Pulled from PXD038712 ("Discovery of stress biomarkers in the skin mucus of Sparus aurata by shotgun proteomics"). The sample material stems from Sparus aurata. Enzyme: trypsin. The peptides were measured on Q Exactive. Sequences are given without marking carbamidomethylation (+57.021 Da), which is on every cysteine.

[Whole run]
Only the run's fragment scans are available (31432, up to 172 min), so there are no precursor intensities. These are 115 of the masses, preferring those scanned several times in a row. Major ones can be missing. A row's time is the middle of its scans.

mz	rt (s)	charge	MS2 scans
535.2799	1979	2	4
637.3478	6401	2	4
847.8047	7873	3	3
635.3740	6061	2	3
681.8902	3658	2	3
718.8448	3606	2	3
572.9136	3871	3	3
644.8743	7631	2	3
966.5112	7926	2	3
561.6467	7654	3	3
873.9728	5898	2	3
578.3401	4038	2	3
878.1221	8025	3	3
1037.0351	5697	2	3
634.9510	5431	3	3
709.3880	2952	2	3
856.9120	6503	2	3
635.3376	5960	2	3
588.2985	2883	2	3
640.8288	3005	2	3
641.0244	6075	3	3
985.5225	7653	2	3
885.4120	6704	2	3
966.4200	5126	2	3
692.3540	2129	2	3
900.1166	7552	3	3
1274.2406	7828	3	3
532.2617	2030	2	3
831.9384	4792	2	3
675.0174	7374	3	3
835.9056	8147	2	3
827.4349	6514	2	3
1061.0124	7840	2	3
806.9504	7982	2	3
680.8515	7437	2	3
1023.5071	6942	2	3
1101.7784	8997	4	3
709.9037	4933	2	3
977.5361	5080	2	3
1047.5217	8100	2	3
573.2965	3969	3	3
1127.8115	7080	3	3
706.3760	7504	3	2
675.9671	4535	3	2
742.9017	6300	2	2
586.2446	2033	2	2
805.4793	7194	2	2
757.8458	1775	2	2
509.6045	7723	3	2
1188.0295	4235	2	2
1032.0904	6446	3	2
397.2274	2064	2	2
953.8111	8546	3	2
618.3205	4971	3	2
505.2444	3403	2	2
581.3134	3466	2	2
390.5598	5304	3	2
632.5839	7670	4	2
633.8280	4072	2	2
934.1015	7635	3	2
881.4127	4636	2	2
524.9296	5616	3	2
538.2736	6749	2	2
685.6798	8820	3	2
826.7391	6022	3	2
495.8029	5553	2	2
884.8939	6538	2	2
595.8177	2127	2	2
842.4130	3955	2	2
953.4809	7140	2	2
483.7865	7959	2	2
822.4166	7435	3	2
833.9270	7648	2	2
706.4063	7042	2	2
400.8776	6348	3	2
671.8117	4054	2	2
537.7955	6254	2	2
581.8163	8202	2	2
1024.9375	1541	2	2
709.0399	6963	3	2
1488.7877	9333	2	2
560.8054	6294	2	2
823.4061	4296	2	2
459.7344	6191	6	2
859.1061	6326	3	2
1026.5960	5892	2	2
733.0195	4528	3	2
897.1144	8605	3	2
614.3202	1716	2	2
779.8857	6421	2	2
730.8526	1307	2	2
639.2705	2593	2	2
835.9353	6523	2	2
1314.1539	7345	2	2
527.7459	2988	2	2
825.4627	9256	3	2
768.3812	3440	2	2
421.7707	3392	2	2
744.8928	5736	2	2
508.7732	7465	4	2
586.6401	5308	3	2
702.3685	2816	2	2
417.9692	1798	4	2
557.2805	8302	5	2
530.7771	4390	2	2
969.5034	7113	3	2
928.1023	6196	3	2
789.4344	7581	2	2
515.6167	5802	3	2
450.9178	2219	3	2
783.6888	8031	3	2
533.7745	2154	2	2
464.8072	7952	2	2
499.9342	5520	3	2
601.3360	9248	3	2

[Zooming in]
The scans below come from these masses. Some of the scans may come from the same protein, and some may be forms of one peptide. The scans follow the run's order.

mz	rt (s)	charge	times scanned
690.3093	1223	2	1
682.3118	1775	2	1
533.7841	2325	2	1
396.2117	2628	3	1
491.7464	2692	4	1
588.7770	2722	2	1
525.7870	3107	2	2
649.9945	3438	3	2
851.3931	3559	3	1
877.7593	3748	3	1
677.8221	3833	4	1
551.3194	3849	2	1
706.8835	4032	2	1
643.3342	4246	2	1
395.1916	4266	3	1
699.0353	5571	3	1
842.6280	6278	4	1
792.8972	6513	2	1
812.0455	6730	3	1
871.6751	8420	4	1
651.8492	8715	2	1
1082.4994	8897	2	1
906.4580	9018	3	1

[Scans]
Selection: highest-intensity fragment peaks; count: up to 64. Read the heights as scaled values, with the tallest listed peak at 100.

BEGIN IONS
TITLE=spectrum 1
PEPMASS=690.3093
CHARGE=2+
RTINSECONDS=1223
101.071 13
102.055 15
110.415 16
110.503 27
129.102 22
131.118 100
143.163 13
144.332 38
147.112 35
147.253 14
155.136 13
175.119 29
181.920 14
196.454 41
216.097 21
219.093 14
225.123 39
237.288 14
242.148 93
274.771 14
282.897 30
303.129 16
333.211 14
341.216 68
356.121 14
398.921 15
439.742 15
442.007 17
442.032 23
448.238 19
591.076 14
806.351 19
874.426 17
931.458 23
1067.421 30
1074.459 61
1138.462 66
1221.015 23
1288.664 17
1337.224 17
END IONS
Best hit: LQANM[+15.9949]DQDDSVK
Estimated confidence: 0.99
Annotation: Q immonium 101.07, y1-H2O 129.10, y1 147.11, b2-NH3 225.12, b2 242.15, y3 333.21, y4 448.24, y7 806.35, y9 1067.42, y10-CH4SO 1074.46, y10 1138.46

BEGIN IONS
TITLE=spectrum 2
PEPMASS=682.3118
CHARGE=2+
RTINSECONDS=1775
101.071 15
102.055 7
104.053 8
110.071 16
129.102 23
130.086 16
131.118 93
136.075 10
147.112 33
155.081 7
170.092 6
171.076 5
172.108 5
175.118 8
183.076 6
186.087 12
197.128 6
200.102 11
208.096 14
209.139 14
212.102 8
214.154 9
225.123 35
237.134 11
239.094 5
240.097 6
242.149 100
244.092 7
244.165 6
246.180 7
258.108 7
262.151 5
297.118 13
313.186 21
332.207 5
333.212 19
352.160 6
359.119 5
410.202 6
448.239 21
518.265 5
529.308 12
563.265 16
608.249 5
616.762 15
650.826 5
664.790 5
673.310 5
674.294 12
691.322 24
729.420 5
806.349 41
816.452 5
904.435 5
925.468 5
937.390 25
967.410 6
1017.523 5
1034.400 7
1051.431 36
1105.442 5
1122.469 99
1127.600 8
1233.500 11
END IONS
Against scan 1, this peptide measures about 16.00 Da lighter. The peaks in common include that scan's b2, y1, y3, y4 and y7. Moved by the same mass: scan 1's y9 to 1051.43, y10 to 1122.47.
Best hit: LQANMDQDDSVK
Estimated confidence: 0.99
Annotation: Q immonium 101.07, M immonium 104.05, y1-H2O 129.10, y1-NH3 130.09, y1 147.11, internal QA-CO 172.11, internal AN 186.09, internal QA 200.10, a2 214.15, b2-NH3 225.12, b2 242.15, internal DQ 244.09, y2 246.18, b3 313.19, y3 333.21, internal DQD 359.12, b4-NH3 410.20, y4 448.24, y5 563.27, y11-H2O++ 616.76, y6-NH3 674.29, y6 691.32, y7 806.35, y8 937.39, y9-NH3 1034.40, y9 1051.43, y10-NH3 1105.44, y10 1122.47, y11-NH3 1233.50
Probable second peptide in the scan: TSSASNSSLPAVSR, 2+, precursor 682.34. Ions: y1 175.12, y2 262.15, y5 529.31, y7 729.42, y8 816.45, y10 1017.52

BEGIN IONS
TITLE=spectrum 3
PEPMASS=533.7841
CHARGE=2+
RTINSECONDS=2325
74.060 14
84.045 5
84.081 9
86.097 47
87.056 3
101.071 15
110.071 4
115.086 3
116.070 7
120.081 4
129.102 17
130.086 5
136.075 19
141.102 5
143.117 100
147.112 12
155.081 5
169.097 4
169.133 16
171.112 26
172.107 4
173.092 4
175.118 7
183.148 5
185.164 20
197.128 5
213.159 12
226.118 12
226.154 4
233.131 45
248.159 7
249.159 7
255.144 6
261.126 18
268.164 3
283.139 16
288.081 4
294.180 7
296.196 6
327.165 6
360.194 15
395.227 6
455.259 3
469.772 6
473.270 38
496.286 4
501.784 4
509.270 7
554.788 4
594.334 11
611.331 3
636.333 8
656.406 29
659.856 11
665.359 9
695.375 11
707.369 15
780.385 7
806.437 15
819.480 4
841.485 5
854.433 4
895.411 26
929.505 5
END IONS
Best hit: M[+15.9949]LVAYPQTK
Estimated confidence: 0.99
Annotation: T immonium 74.06, Q-NH3 immonium 84.05, K-NH3 immonium 84.08, L/I immonium 86.10, Q immonium 101.07, y1-H2O 129.10, y1-NH3 130.09, Y immonium 136.08, y1 147.11, b2-CH4SO 197.13, a2 233.13, y2 248.16, b2 261.13, b3-CH4SO 296.20, internal PQT 327.17, b3 360.19, y4-H2O 455.26, y4 473.27, prec-CH4SO++ 501.78, y5 636.33, y6 707.37, y7 806.44
Probable second peptide in the scan: AVDDGVNTFK, 2+, precursor 533.26. Ions: b2 171.11, y2 294.18, y3 395.23, y4 509.27, y6 665.36, y7 780.39, y8 895.41

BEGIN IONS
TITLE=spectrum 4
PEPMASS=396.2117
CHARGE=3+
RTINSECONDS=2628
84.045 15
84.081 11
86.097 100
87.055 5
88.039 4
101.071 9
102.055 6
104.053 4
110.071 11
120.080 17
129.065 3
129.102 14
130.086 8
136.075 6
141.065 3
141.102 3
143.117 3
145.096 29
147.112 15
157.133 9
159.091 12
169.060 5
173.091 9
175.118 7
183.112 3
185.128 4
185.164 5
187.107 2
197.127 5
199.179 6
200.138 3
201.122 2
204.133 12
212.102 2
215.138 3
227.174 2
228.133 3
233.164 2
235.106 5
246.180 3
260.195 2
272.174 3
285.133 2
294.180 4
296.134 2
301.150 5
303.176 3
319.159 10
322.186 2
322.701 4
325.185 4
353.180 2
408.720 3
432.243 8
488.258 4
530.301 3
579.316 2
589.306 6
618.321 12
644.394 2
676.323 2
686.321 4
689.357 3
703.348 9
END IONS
Best hit: EGALLNTGHFK
Estimated confidence: 0.99
Annotation: E-H2O immonium 84.05, K-NH3 immonium 84.08, L/I immonium 86.10, N immonium 87.06, internal GA-CO 101.07, a1 102.06, H immonium 110.07, F immonium 120.08, internal GA 129.07, y1-H2O 129.10, y1-NH3 130.09, y1 147.11, internal AL-CO 157.13, b2-H2O 169.06, internal AL 185.13, internal LL-CO 199.18, internal LN-CO 200.14, internal LL 227.17, internal LN 228.13, internal HF 285.13, y2 294.18, internal TGH 296.13, b4-H2O 353.18, y7++ 408.72, y4 488.26, y5 589.31, y6-NH3 686.32, y6 703.35

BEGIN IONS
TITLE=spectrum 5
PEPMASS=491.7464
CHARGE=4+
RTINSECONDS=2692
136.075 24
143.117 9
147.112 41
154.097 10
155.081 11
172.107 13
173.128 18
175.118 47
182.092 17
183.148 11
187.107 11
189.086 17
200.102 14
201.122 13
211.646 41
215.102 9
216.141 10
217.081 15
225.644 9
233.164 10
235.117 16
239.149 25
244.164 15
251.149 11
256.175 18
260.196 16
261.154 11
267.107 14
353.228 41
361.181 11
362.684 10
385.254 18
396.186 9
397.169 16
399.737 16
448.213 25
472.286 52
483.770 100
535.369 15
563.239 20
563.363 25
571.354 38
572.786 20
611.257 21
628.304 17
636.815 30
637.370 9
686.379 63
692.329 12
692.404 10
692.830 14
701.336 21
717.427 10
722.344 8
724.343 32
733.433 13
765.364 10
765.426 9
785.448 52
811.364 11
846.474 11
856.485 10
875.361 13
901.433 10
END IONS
Best hit: KLPHAGGEVSLSDM[+15.9949]QHNK
Estimated confidence: 0.60
Annotation: y1 147.11, y2 261.15, y7-CH4SO 811.36, y7 875.36

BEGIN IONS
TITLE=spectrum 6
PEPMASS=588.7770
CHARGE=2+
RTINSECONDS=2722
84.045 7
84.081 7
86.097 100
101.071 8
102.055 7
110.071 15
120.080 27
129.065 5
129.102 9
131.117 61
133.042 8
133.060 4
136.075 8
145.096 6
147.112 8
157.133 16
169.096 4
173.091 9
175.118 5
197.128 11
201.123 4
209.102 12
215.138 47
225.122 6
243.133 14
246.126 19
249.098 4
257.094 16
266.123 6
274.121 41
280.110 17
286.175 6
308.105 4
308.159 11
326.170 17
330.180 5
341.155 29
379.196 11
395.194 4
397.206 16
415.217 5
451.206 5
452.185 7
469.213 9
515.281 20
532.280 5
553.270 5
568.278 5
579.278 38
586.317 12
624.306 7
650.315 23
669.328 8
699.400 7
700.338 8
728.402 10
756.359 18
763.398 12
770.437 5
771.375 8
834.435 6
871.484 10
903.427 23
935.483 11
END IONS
Best hit: LCFSTVQHAN
Estimated confidence: 0.99
Annotation: Q-NH3 immonium 84.05, L/I immonium 86.10, Q immonium 101.07, H immonium 110.07, F immonium 120.08, C(cam) immonium 133.04, y1 133.06, a2 246.13, b2 274.12, y3 341.16, y4-H2O 451.21, y4-NH3 452.19, y4 469.21, y5 568.28, y6 669.33, y7 756.36, y8 903.43
Probable second peptide in the scan: EITALAPSTM[+15.9949]K, 2+, precursor 589.31. Ions: y1 147.11, b2 243.13, y3 395.19, b4 415.22, y5 579.28, y6 650.32, y7 763.40, y8 834.44, y9 935.48

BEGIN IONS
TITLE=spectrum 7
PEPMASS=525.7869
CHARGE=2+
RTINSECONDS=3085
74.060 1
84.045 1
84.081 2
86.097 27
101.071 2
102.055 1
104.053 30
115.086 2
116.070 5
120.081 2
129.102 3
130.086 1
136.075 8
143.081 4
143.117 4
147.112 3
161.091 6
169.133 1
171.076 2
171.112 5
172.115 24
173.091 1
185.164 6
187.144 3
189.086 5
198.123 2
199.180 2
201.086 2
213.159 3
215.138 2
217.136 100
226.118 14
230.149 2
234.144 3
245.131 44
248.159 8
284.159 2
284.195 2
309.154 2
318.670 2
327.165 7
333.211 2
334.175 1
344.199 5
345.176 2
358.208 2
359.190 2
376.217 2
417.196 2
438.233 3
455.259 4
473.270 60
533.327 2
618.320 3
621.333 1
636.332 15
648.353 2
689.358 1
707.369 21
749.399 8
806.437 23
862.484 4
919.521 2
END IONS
Relative to scan 3, this peptide measures about 15.99 Da lighter. Recurring here: scan 3's y1, y2, y4, y5, y6 and y7. Moved by the same mass: scan 3's b2 to 245.13, b3 to 344.20.
Best hit: MLVAYPQTK
Estimated confidence: 0.99
Annotation: T immonium 74.06, Q-NH3 immonium 84.05, K-NH3 immonium 84.08, L/I immonium 86.10, Q immonium 101.07, M immonium 104.05, y1-H2O 129.10, y1-NH3 130.09, Y immonium 136.08, internal VA-CO 143.12, y1 147.11, internal VA 171.11, internal LV-CO 185.16, internal PQ-CO 198.12, internal LV 213.16, a2 217.14, internal PQ 226.12, y2-H2O 230.15, b2 245.13, y2 248.16, internal LVA 284.20, internal PQT-H2O 309.15, y5++ 318.67, internal PQT 327.17, internal VAY 334.18, b3 344.20, y3-H2O 358.21, y3-NH3 359.19, y3 376.22, y4-H2O 455.26, y4 473.27, y5-H2O 618.32, y5 636.33, y6-H2O 689.36, y6 707.37, y7 806.44, y8 919.52

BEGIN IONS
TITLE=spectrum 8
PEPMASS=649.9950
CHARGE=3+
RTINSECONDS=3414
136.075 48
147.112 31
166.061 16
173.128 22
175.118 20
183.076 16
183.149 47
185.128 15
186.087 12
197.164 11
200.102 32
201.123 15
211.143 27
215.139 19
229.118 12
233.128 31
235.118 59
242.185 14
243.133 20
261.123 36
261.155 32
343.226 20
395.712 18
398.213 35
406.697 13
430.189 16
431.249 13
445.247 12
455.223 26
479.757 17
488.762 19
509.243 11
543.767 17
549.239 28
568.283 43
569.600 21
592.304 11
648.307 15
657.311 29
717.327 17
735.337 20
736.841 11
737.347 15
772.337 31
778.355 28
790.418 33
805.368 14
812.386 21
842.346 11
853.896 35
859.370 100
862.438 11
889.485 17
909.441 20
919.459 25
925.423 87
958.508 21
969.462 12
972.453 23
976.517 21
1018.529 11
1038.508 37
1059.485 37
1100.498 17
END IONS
Best hit: KLPHAGGEVSLSDMQHNK
Estimated confidence: 0.99
Annotation: y1 147.11, internal AGG 186.09, b2 242.19, y2 261.16, b8++ 395.71, y3 398.21, y7++ 430.19, b9++ 445.25, b10-H2O++ 479.76, b10++ 488.76, y4-NH3 509.24, internal PHAGGE 549.24, y16+++ 569.60, y5 657.31, y14++ 736.84, y14++ isotope 737.35, y6 772.34, b8 790.42, y15++ 805.37, y7-NH3 842.35, y16++ 853.90, y7 859.37, b9 889.49, b10-H2O 958.51, y8 972.45, b10 976.52, y9 1059.49

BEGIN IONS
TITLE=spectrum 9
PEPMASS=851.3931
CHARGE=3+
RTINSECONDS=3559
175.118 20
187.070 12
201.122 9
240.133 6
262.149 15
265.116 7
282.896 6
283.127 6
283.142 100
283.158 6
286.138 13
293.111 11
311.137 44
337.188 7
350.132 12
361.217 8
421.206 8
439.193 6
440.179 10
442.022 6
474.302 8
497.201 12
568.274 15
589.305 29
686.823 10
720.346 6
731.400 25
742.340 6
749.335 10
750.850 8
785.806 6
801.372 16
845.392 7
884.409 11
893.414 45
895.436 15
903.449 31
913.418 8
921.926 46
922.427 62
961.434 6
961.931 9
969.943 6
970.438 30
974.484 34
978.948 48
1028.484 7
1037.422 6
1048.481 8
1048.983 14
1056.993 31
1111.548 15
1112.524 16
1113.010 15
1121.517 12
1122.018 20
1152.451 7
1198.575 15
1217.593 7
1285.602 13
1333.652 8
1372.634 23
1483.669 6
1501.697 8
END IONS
Best hit: FYEGVNGPSTQSSSHAGDQELVSR
Estimated confidence: 0.99
Annotation: y1 175.12, internal EG 187.07, y2 262.15, internal YE-CO 265.12, a2 283.14, internal EGV 286.14, internal YE 293.11, b2 311.14, internal YEG 350.13, y3 361.22, b3 440.18, y4 474.30, b4 497.20, y13++ 686.82, y6 731.40, y14-NH3++ 742.34, y14++ 750.85, y15++ 801.37, prec-H2O+++ 845.39, y17-H2O++ 884.41, y17++ 893.41, y8 903.45, y18-NH3++ 913.42, y18++ 921.93, y18++ isotope 922.43, y19-H2O++ 969.94, y19-NH3++ 970.44, y9 974.48, y19++ 978.95, y20++ 1028.48, y21-NH3++ 1048.48, y21-NH3++ isotope 1048.98, y21++ 1056.99, y10 1111.55, y22-NH3++ 1113.01, y22++ 1121.52, y22++ isotope 1122.02, y11 1198.58, y12 1285.60, y13 1372.63, y14-NH3 1483.67

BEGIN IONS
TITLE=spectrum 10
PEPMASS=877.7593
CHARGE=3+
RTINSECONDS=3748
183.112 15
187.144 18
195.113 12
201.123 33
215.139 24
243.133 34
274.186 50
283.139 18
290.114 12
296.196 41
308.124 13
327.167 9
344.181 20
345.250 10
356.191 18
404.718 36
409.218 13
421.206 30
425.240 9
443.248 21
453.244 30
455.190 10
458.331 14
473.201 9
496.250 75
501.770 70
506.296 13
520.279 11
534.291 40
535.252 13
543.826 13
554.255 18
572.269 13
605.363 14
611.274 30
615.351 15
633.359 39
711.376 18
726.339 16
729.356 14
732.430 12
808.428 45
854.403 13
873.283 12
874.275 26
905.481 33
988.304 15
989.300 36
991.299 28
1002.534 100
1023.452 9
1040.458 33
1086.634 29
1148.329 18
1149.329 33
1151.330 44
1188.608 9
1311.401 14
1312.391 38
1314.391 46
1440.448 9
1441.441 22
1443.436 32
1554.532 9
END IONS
Best hit: SASSASVPGQVSAADQGEPPPPPQDVR
Estimated confidence: 0.90
Annotation: y3++ 195.11, y2 274.19, internal PGQ 283.14, y6++ 356.19, y7++ 404.72, internal EPPP 421.21, y8++ 453.24, b6-H2O 473.20, y9++ 501.77, internal PPPQD 535.25, b7-H2O 572.27, y6 711.38, b9-H2O 726.34, y7 808.43, b10-H2O 854.40, y8 905.48, y9 1002.53

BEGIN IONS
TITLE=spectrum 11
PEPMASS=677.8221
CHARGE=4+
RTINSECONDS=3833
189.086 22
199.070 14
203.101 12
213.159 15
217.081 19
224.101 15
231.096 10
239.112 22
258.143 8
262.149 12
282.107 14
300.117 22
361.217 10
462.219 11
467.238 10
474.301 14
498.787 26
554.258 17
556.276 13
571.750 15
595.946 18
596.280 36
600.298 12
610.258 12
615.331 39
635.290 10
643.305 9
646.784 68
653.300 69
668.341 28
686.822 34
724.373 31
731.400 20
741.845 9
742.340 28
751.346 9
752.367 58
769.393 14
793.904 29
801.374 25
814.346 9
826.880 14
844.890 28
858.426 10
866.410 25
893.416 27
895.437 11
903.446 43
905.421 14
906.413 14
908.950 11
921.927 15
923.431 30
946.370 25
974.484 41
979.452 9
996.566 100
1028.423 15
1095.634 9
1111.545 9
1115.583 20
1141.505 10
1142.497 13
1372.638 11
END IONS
Relative to scan 9, the neutral mass is about 156.10 Da heavier. The peaks in common include that scan's y8, y9, y10, y13, y13++, y15++, y17++ and y18++. Moved by the same mass: scan 9's b2 to 467.24 (b3 here), b3 to 596.28 (b4 here), b4 to 653.30 (b5 here).
Best hit: RFYEGVNGPSTQSSSHAGDQELVSR
Estimated confidence: 0.99
Annotation: internal ST 189.09, internal LV 213.16, y2 262.15, y3 361.22, b8++ 462.22, b3 467.24, y4 474.30, b10++ 554.26, y10++ 556.28, y17+++ 595.95, b4 596.28, b5-H2O 635.29, y12++ 643.31, b5 653.30, y13++ 686.82, a6 724.37, y6 731.40, y14-H2O++ 741.85, y14-NH3++ 742.34, b6 752.37, y15++ 801.37, y16++ 844.89, b7 866.41, y17++ 893.42, a8 895.44, y8 903.45, b8-H2O 905.42, b8-NH3 906.41, y18++ 921.93, b8 923.43, y9 974.48, y10 1111.55, y13 1372.64

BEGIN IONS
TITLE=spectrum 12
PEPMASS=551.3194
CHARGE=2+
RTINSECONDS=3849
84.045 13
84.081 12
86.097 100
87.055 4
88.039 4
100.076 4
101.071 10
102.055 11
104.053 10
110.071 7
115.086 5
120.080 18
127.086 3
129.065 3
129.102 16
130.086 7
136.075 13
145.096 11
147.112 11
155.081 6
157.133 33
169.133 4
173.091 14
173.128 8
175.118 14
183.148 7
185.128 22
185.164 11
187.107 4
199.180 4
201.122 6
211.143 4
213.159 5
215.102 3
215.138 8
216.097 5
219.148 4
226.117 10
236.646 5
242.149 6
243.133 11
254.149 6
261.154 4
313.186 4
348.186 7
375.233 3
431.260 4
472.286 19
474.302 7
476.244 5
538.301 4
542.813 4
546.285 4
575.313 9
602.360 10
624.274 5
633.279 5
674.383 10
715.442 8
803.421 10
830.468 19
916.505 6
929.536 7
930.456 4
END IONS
Best hit: ATVDLQTVVR
Estimated confidence: 0.95
Annotation: Q-NH3 immonium 84.05, L/I immonium 86.10, D immonium 88.04, Q immonium 101.07, a2 145.10, b2-H2O 155.08, b2 173.09, y1 175.12, b3-H2O 254.15, y4 474.30, y5 602.36, y6 715.44, y7 830.47, y8 929.54

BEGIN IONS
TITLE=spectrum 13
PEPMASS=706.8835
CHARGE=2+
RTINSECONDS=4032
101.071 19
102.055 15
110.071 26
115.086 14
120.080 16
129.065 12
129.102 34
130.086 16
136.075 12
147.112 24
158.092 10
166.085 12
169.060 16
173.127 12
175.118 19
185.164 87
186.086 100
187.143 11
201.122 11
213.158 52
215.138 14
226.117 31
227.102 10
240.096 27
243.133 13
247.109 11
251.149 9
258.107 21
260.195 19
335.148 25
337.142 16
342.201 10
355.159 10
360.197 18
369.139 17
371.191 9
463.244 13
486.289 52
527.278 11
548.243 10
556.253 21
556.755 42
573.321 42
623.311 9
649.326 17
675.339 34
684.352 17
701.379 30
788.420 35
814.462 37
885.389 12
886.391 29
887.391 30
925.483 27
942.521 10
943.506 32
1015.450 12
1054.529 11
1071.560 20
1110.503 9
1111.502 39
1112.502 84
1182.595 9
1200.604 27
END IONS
Best hit: VLEQEIQSPELK
Estimated confidence: 0.99
Annotation: Q immonium 101.07, E immonium 102.06, y1-H2O 129.10, y1-NH3 130.09, y1 147.11, a2 185.16, b2 213.16, y2 260.20, b3 342.20, internal LEQ 371.19, y4 486.29, y9-H2O++ 527.28, y5 573.32, y6-NH3 684.35, y6 701.38, y7 814.46, y8 943.51, y9-NH3 1054.53, y9 1071.56, y10-H2O 1182.60, y10 1200.60

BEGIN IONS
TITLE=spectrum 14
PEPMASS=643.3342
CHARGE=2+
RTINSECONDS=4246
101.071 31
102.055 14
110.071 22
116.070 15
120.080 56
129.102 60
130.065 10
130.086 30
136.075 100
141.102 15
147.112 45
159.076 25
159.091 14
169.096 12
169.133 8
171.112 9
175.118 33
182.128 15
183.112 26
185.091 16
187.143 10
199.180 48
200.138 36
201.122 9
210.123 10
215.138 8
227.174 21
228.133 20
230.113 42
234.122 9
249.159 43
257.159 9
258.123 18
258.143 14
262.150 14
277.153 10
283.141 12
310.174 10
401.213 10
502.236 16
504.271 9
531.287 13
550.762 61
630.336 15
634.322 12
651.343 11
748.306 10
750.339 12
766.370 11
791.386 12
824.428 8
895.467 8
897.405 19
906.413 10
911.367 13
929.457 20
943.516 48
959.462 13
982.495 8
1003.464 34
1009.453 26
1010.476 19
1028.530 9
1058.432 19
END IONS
Best hit: QVVAGM[+15.9949]NYFIK
Estimated confidence: 0.90
Annotation: a1 101.07, F immonium 120.08, y1-H2O 129.10, y1-NH3 130.09, Y immonium 136.08, y1 147.11, a2 200.14, b2-H2O 210.12, b2 228.13, b3-NH3 310.17, prec-H2O++ 634.32, y7-CH4SO 824.43, y8-CH4SO 895.47, y8 959.46, b9-NH3 1009.45

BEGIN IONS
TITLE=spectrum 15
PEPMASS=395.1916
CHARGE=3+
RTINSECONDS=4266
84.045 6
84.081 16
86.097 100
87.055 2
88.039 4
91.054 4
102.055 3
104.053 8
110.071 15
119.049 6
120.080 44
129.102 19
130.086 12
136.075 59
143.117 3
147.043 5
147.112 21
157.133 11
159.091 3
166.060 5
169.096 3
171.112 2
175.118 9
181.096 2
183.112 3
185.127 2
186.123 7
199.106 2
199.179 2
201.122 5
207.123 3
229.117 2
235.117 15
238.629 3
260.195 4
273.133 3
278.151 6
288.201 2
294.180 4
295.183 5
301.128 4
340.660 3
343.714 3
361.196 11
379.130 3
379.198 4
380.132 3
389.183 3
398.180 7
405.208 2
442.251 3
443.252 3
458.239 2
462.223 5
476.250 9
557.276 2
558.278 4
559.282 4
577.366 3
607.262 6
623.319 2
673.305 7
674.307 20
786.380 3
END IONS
Best hit: YPHYFPTMK
Estimated confidence: 0.99
Annotation: K-NH3 immonium 84.08, M immonium 104.05, H immonium 110.07, F immonium 120.08, y1-H2O 129.10, y1-NH3 130.09, Y immonium 136.08, y1 147.11, y3-H2O++ 181.10, y4++ 238.63, y2 278.15, y3 379.20, prec-H2O+++ 389.18, b3 398.18, y4-H2O 458.24, y7++ 462.22, y4 476.25, y5 623.32, y6 786.38

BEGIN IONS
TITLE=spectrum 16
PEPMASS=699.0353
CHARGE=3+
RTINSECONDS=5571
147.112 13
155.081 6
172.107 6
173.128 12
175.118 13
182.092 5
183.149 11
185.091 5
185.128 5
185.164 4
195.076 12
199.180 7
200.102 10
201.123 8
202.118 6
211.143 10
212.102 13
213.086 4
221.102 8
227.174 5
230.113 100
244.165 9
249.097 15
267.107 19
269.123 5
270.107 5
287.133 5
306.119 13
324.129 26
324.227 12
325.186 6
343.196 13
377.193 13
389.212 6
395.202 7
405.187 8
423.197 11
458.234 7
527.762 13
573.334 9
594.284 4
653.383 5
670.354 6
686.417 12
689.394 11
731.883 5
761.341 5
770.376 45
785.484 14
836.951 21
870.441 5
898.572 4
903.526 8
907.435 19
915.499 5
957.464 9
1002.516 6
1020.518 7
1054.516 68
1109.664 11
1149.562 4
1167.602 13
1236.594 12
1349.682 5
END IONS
Best hit: EHGVPILISEIHPSQPADR
Estimated confidence: 0.99
Annotation: y1 175.12, b4++ 212.10, b2-H2O 249.10, b2 267.11, b3-H2O 306.12, b3 324.13, internal PIL 324.23, a4 395.20, b4-H2O 405.19, b4 423.20, y4 458.23, internal PILISE 653.38, y13++ 731.88, y7 770.38, y15++ 836.95, y8 907.44, y9-H2O 1002.52, y9 1020.52, y10 1149.56, y11 1236.59, y12 1349.68

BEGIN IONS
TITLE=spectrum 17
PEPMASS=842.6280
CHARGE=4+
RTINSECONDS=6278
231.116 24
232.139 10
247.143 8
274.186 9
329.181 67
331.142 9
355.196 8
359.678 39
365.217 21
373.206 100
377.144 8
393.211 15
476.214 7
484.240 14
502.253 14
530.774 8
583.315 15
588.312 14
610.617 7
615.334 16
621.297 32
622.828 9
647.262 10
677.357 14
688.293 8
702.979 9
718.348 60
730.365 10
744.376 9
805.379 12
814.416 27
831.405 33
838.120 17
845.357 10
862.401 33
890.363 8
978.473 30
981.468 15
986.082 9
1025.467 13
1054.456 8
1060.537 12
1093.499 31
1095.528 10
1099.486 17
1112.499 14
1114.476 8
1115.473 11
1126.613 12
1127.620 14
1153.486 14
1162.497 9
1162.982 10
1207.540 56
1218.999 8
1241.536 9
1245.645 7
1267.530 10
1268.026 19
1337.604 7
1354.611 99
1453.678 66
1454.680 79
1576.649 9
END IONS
Best hit: QPALLGDHPPEYGGGYHGYDESYGSPPYEGR picked at isotope +2
Estimated confidence: 0.90
Annotation: y2 232.14, y6++ 359.68, b4-NH3 393.21, y5 621.30, b7-H2O 677.36, y6 718.35, y7 805.38, b8-H2O 814.42, y23+++ 845.36, y8 862.40, y27+++ 986.08, y9 1025.47, b20-NH3++ 1054.46, y10 1112.50, b22-NH3++ 1162.50, y22++ 1219.00, y11 1241.54, y23++ 1267.53, y23++ isotope 1268.03, y14 1576.65

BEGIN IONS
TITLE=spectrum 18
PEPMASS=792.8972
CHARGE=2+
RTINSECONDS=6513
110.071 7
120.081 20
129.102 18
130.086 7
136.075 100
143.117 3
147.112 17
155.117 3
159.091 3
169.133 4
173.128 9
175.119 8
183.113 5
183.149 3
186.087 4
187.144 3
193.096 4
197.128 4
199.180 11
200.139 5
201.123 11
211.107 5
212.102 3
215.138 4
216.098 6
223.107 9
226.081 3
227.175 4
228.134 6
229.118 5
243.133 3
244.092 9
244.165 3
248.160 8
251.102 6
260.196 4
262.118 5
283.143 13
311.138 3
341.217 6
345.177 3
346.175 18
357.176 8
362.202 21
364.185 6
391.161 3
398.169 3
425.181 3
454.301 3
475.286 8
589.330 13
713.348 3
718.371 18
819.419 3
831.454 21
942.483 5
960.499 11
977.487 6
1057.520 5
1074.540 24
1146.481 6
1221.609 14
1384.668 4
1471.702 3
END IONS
Best hit: LSYFNELENINTK
Estimated confidence: 0.99
Annotation: F immonium 120.08, y1-H2O 129.10, y1-NH3 130.09, Y immonium 136.08, y1 147.11, a2 173.13, b2-H2O 183.11, internal NI-CO 200.14, b2 201.12, internal EL-CO 215.14, internal NT 216.10, internal SY-CO 223.11, internal NE-H2O 226.08, internal NI 228.13, internal EL 243.13, internal NE 244.09, y2 248.16, internal SY 251.10, internal FN 262.12, internal YF-CO 283.14, internal YF 311.14, y3-NH3 345.18, b3-H2O 346.18, internal NEL 357.18, y3 362.20, b3 364.19, internal FNE 391.16, internal SYF 398.17, internal YFN 425.18, y4 475.29, y5 589.33, y6 718.37, y7 831.45, y8-H2O 942.48, y8 960.50, y9-NH3 1057.52, y9 1074.54, y10 1221.61, y11 1384.67, y12 1471.70

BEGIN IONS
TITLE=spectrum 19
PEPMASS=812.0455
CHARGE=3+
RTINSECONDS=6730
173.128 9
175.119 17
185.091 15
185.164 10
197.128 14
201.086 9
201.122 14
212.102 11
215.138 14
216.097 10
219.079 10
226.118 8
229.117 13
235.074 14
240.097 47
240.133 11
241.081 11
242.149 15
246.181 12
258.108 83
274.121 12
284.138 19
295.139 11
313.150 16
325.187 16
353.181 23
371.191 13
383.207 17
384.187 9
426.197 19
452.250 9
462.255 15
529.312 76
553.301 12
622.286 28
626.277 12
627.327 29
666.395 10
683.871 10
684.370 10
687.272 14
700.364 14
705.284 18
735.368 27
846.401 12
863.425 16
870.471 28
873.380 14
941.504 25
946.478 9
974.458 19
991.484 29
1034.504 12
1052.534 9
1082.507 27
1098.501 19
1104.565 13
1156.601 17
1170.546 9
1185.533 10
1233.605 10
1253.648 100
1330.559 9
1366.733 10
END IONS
Best hit: LCGGTSEPAAADAEIQQLCDTVK
Estimated confidence: 0.99
Annotation: internal GGT 216.10, internal PAA 240.13, y2 246.18, internal AAD 258.11, b2 274.12, internal EIQ-H2O 353.18, internal EIQ 371.19, internal PAAAD 426.20, y4 462.26, y5 622.29, b7-H2O 687.27, b7 705.28, y6 735.37, y7-NH3 846.40, y7 863.43, b9 873.38, y8-NH3 974.46, y8 991.48, y9 1104.57, y10 1233.61, b14 1330.56

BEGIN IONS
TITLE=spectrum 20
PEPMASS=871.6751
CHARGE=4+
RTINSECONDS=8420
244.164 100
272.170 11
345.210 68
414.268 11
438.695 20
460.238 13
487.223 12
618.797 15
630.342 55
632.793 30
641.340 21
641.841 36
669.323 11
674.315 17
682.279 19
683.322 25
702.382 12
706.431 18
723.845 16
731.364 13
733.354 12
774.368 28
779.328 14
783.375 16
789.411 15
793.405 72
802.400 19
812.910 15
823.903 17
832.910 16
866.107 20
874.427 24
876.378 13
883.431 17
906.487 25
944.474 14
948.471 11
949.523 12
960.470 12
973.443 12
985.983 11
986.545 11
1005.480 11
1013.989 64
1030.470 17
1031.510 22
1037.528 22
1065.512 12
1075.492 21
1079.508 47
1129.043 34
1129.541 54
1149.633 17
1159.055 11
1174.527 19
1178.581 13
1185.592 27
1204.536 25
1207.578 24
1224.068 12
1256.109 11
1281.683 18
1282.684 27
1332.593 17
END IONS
Best hit: SYGPGYGPPPPPPGEYGGHAESPVVMLYGLDPTK
Estimated confidence: 0.90
Annotation: y3 345.21, y4 460.24, y6 630.34, b7 682.28, b8 779.33, y7 793.41, b9 876.38, y8 906.49, b10 973.44, y9 1037.53, y22++ 1159.06, b24++ 1174.53, y23++ 1207.58, b25++ 1224.07, y24++ 1256.11

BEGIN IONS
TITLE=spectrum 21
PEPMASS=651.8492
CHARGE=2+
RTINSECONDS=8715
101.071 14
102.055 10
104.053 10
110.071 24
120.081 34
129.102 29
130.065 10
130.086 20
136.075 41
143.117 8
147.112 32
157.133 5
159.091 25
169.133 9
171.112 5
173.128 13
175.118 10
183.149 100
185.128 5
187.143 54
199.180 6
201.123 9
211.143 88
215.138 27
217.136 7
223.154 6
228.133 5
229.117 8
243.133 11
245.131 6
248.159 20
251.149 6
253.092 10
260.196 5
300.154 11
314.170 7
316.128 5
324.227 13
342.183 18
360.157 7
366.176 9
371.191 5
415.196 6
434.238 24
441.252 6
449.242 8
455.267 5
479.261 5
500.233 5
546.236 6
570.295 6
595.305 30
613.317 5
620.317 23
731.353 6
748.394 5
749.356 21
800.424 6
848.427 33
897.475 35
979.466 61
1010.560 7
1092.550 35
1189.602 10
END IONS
Best hit: LPLMVEWWTK
Estimated confidence: 0.99
Annotation: E immonium 102.06, M immonium 104.05, y1-H2O 129.10, y1-NH3 130.09, y1 147.11, W immonium 159.09, a2 183.15, internal VE-CO 201.12, b2 211.14, internal LM-CO 217.14, internal VE 229.12, internal LM 245.13, y2 248.16, internal EW 316.13, b3 324.23, internal PLM 342.18, internal MVE 360.16, y5-H2O++ 366.18, internal VEW 415.20, y3 434.24, internal PLMV 441.25, b4 455.27, internal MVEW 546.24, internal PLMVE 570.30, y9++ 595.31, y4 620.32, y5-H2O 731.35, y5 749.36, y6 848.43, y7 979.47, y8 1092.55, y9 1189.60

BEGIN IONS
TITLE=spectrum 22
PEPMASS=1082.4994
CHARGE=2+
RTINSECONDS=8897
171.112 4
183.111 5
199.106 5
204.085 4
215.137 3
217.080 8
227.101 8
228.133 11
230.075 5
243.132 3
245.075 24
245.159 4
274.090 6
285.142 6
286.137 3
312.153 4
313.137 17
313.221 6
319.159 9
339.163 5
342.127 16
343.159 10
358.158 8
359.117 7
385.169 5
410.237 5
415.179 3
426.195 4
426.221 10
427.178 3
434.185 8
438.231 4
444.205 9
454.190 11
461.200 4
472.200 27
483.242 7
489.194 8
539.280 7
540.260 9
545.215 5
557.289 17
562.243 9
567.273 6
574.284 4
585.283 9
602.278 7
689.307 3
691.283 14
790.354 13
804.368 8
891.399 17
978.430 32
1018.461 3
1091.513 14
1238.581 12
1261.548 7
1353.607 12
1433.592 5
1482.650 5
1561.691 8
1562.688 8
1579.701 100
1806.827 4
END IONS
Best hit: DELGGLPEDFLSSLEQDGDK
Estimated confidence: 0.99
Annotation: internal LG 171.11, internal PE-CO 199.11, internal EL-CO 215.14, a2 217.08, internal PE 227.10, internal LGG 228.13, internal EL 243.13, b2 245.08, y3 319.16, internal PED 342.13, b3 358.16, b4 415.18, y4 434.19, a5 444.21, b5-H2O 454.19, b5 472.20, internal PEDF 489.19, y5-NH3 545.22, a6 557.29, y5 562.24, b6-H2O 567.27, b6 585.28, internal PEDFL 602.28, internal PEDFLS 689.31, y6 691.28, y14++ 790.35, y7 804.37, y8 891.40, y9 978.43, y10 1091.51, y11 1238.58, y12 1353.61, y13 1482.65, y14-H2O 1561.69, y14-H2O isotope 1562.69, y14 1579.70, y17 1806.83

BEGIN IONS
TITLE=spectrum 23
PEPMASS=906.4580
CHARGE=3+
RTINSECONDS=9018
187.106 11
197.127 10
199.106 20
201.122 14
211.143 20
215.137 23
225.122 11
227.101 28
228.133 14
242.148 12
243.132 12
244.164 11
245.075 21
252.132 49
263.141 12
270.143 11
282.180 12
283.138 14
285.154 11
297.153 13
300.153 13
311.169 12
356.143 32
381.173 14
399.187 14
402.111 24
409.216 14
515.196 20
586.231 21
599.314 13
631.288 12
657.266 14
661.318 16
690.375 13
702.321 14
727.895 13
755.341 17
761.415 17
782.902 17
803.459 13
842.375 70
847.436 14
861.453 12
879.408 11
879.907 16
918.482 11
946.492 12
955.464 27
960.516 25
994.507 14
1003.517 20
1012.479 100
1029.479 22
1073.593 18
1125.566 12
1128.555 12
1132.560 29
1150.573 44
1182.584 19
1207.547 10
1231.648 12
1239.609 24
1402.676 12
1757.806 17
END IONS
Best hit: ELGLFGIMVPEEYGGLGLSNTMYAR
Estimated confidence: 0.90
Annotation: a2 215.14, b2-H2O 225.12, internal GGL 228.13, b2 243.13, internal GGLG 285.15, b3 300.15, internal PEE 356.14, y3 409.22, b6-H2O 599.31, y6 755.34, y7 842.38, b8 861.45, y16++ 879.41, y16++ isotope 879.91, y8 955.46, b9 960.52, y9 1012.48, y10 1125.57, y11 1182.58, y12 1239.61, y13 1402.68, y16 1757.81

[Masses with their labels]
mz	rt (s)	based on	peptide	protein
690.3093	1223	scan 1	LQANM[+15.9949]DQDDSVK	COG3
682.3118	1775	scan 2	LQANMDQDDSVK	COG3
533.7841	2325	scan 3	M[+15.9949]LVAYPQTK	Hemoglobin subunit alpha-B-like (A0A671UGD7) (or a close relative)
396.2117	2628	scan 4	EGALLNTGHFK	NT5C3B
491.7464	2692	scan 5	KLPHAGGEVSLSDM[+15.9949]QHNK (uncertain)	Cystatin-B (A0A671WCN9), if the peptide is right
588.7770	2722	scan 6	LCFSTVQHAN	HNRNPL
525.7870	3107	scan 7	MLVAYPQTK	Hemoglobin subunit alpha-B-like (A0A671UGD7) (or a close relative)
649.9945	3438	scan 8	KLPHAGGEVSLSDMQHNK	Cystatin-B (A0A671WCN9)
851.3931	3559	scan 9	FYEGVNGPSTQSSSHAGDQELVSR	eef1da
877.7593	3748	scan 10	SASSASVPGQVSAADQGEPPPPPQDVR	NRDC
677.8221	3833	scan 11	RFYEGVNGPSTQSSSHAGDQELVSR	eef1da
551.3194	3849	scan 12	ATVDLQTVVR	mat2al
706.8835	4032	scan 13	VLEQEIQSPELK	s100w
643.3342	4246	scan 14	QVVAGM[+15.9949]NYFIK	Cystatin-B (A0A671WCN9)
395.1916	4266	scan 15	YPHYFPTMK	THOP1
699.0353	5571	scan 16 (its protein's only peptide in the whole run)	EHGVPILISEIHPSQPADR	GOPC (rests on one peptide)
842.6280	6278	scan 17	QPALLGDHPPEYGGGYHGYDESYGSPPYEGR picked at isotope +2	HNRNPL
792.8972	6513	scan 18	LSYFNELENINTK	COG3
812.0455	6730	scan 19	LCGGTSEPAAADAEIQQLCDTVK	Cystatin-B (A0A671WCN9)
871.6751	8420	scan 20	SYGPGYGPPPPPPGEYGGHAESPVVMLYGLDPTK	HNRNPL
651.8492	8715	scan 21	LPLMVEWWTK	NT5C3B
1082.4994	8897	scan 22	DELGGLPEDFLSSLEQDGDK	THOP1
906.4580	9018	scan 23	ELGLFGIMVPEEYGGLGLSNTMYAR	ACAD9

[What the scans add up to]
- Scans 1, 2 and 18: 2 peptides of Conserved oligomeric Golgi complex subunit 3 (COG3, A0A671TR37). These scans cover residues 113-124 and 195-207 of its 825 residues.
- Scans 4 and 21: 2 peptides of 5'-nucleotidase (NT5C3B, A0A671XPD1). These scans cover residues 103-112 and 211-221 of its 296 residues.
- Scans 6, 17 and 20: 3 peptides of Heterogeneous nuclear ribonucleoprotein L (HNRNPL, A0A671URG9). These scans cover residues 253-283, 296-329 and 543-552 of its 552 residues.
- Scans 8, 14 and 19: 3 peptides of Cystatin-B (LOC115570104, A0A671WCN9). These scans cover residues 4-26, 48-58 and 74-91 of its 100 residues. Scan 5 may belong here too.
- Scans 9 and 11: 2 peptides of Eukaryotic translation elongation factor 1 delta a (guanine nucleotide exchange protein) (eef1da, A0A671VK25). These scans cover residues 227-251 of its 437 residues.
- Scans 15 and 22: 2 peptides of Thimet oligopeptidase (THOP1, A0A671VJU2). These scans cover residues 225-244 and 251-259 of its 719 residues.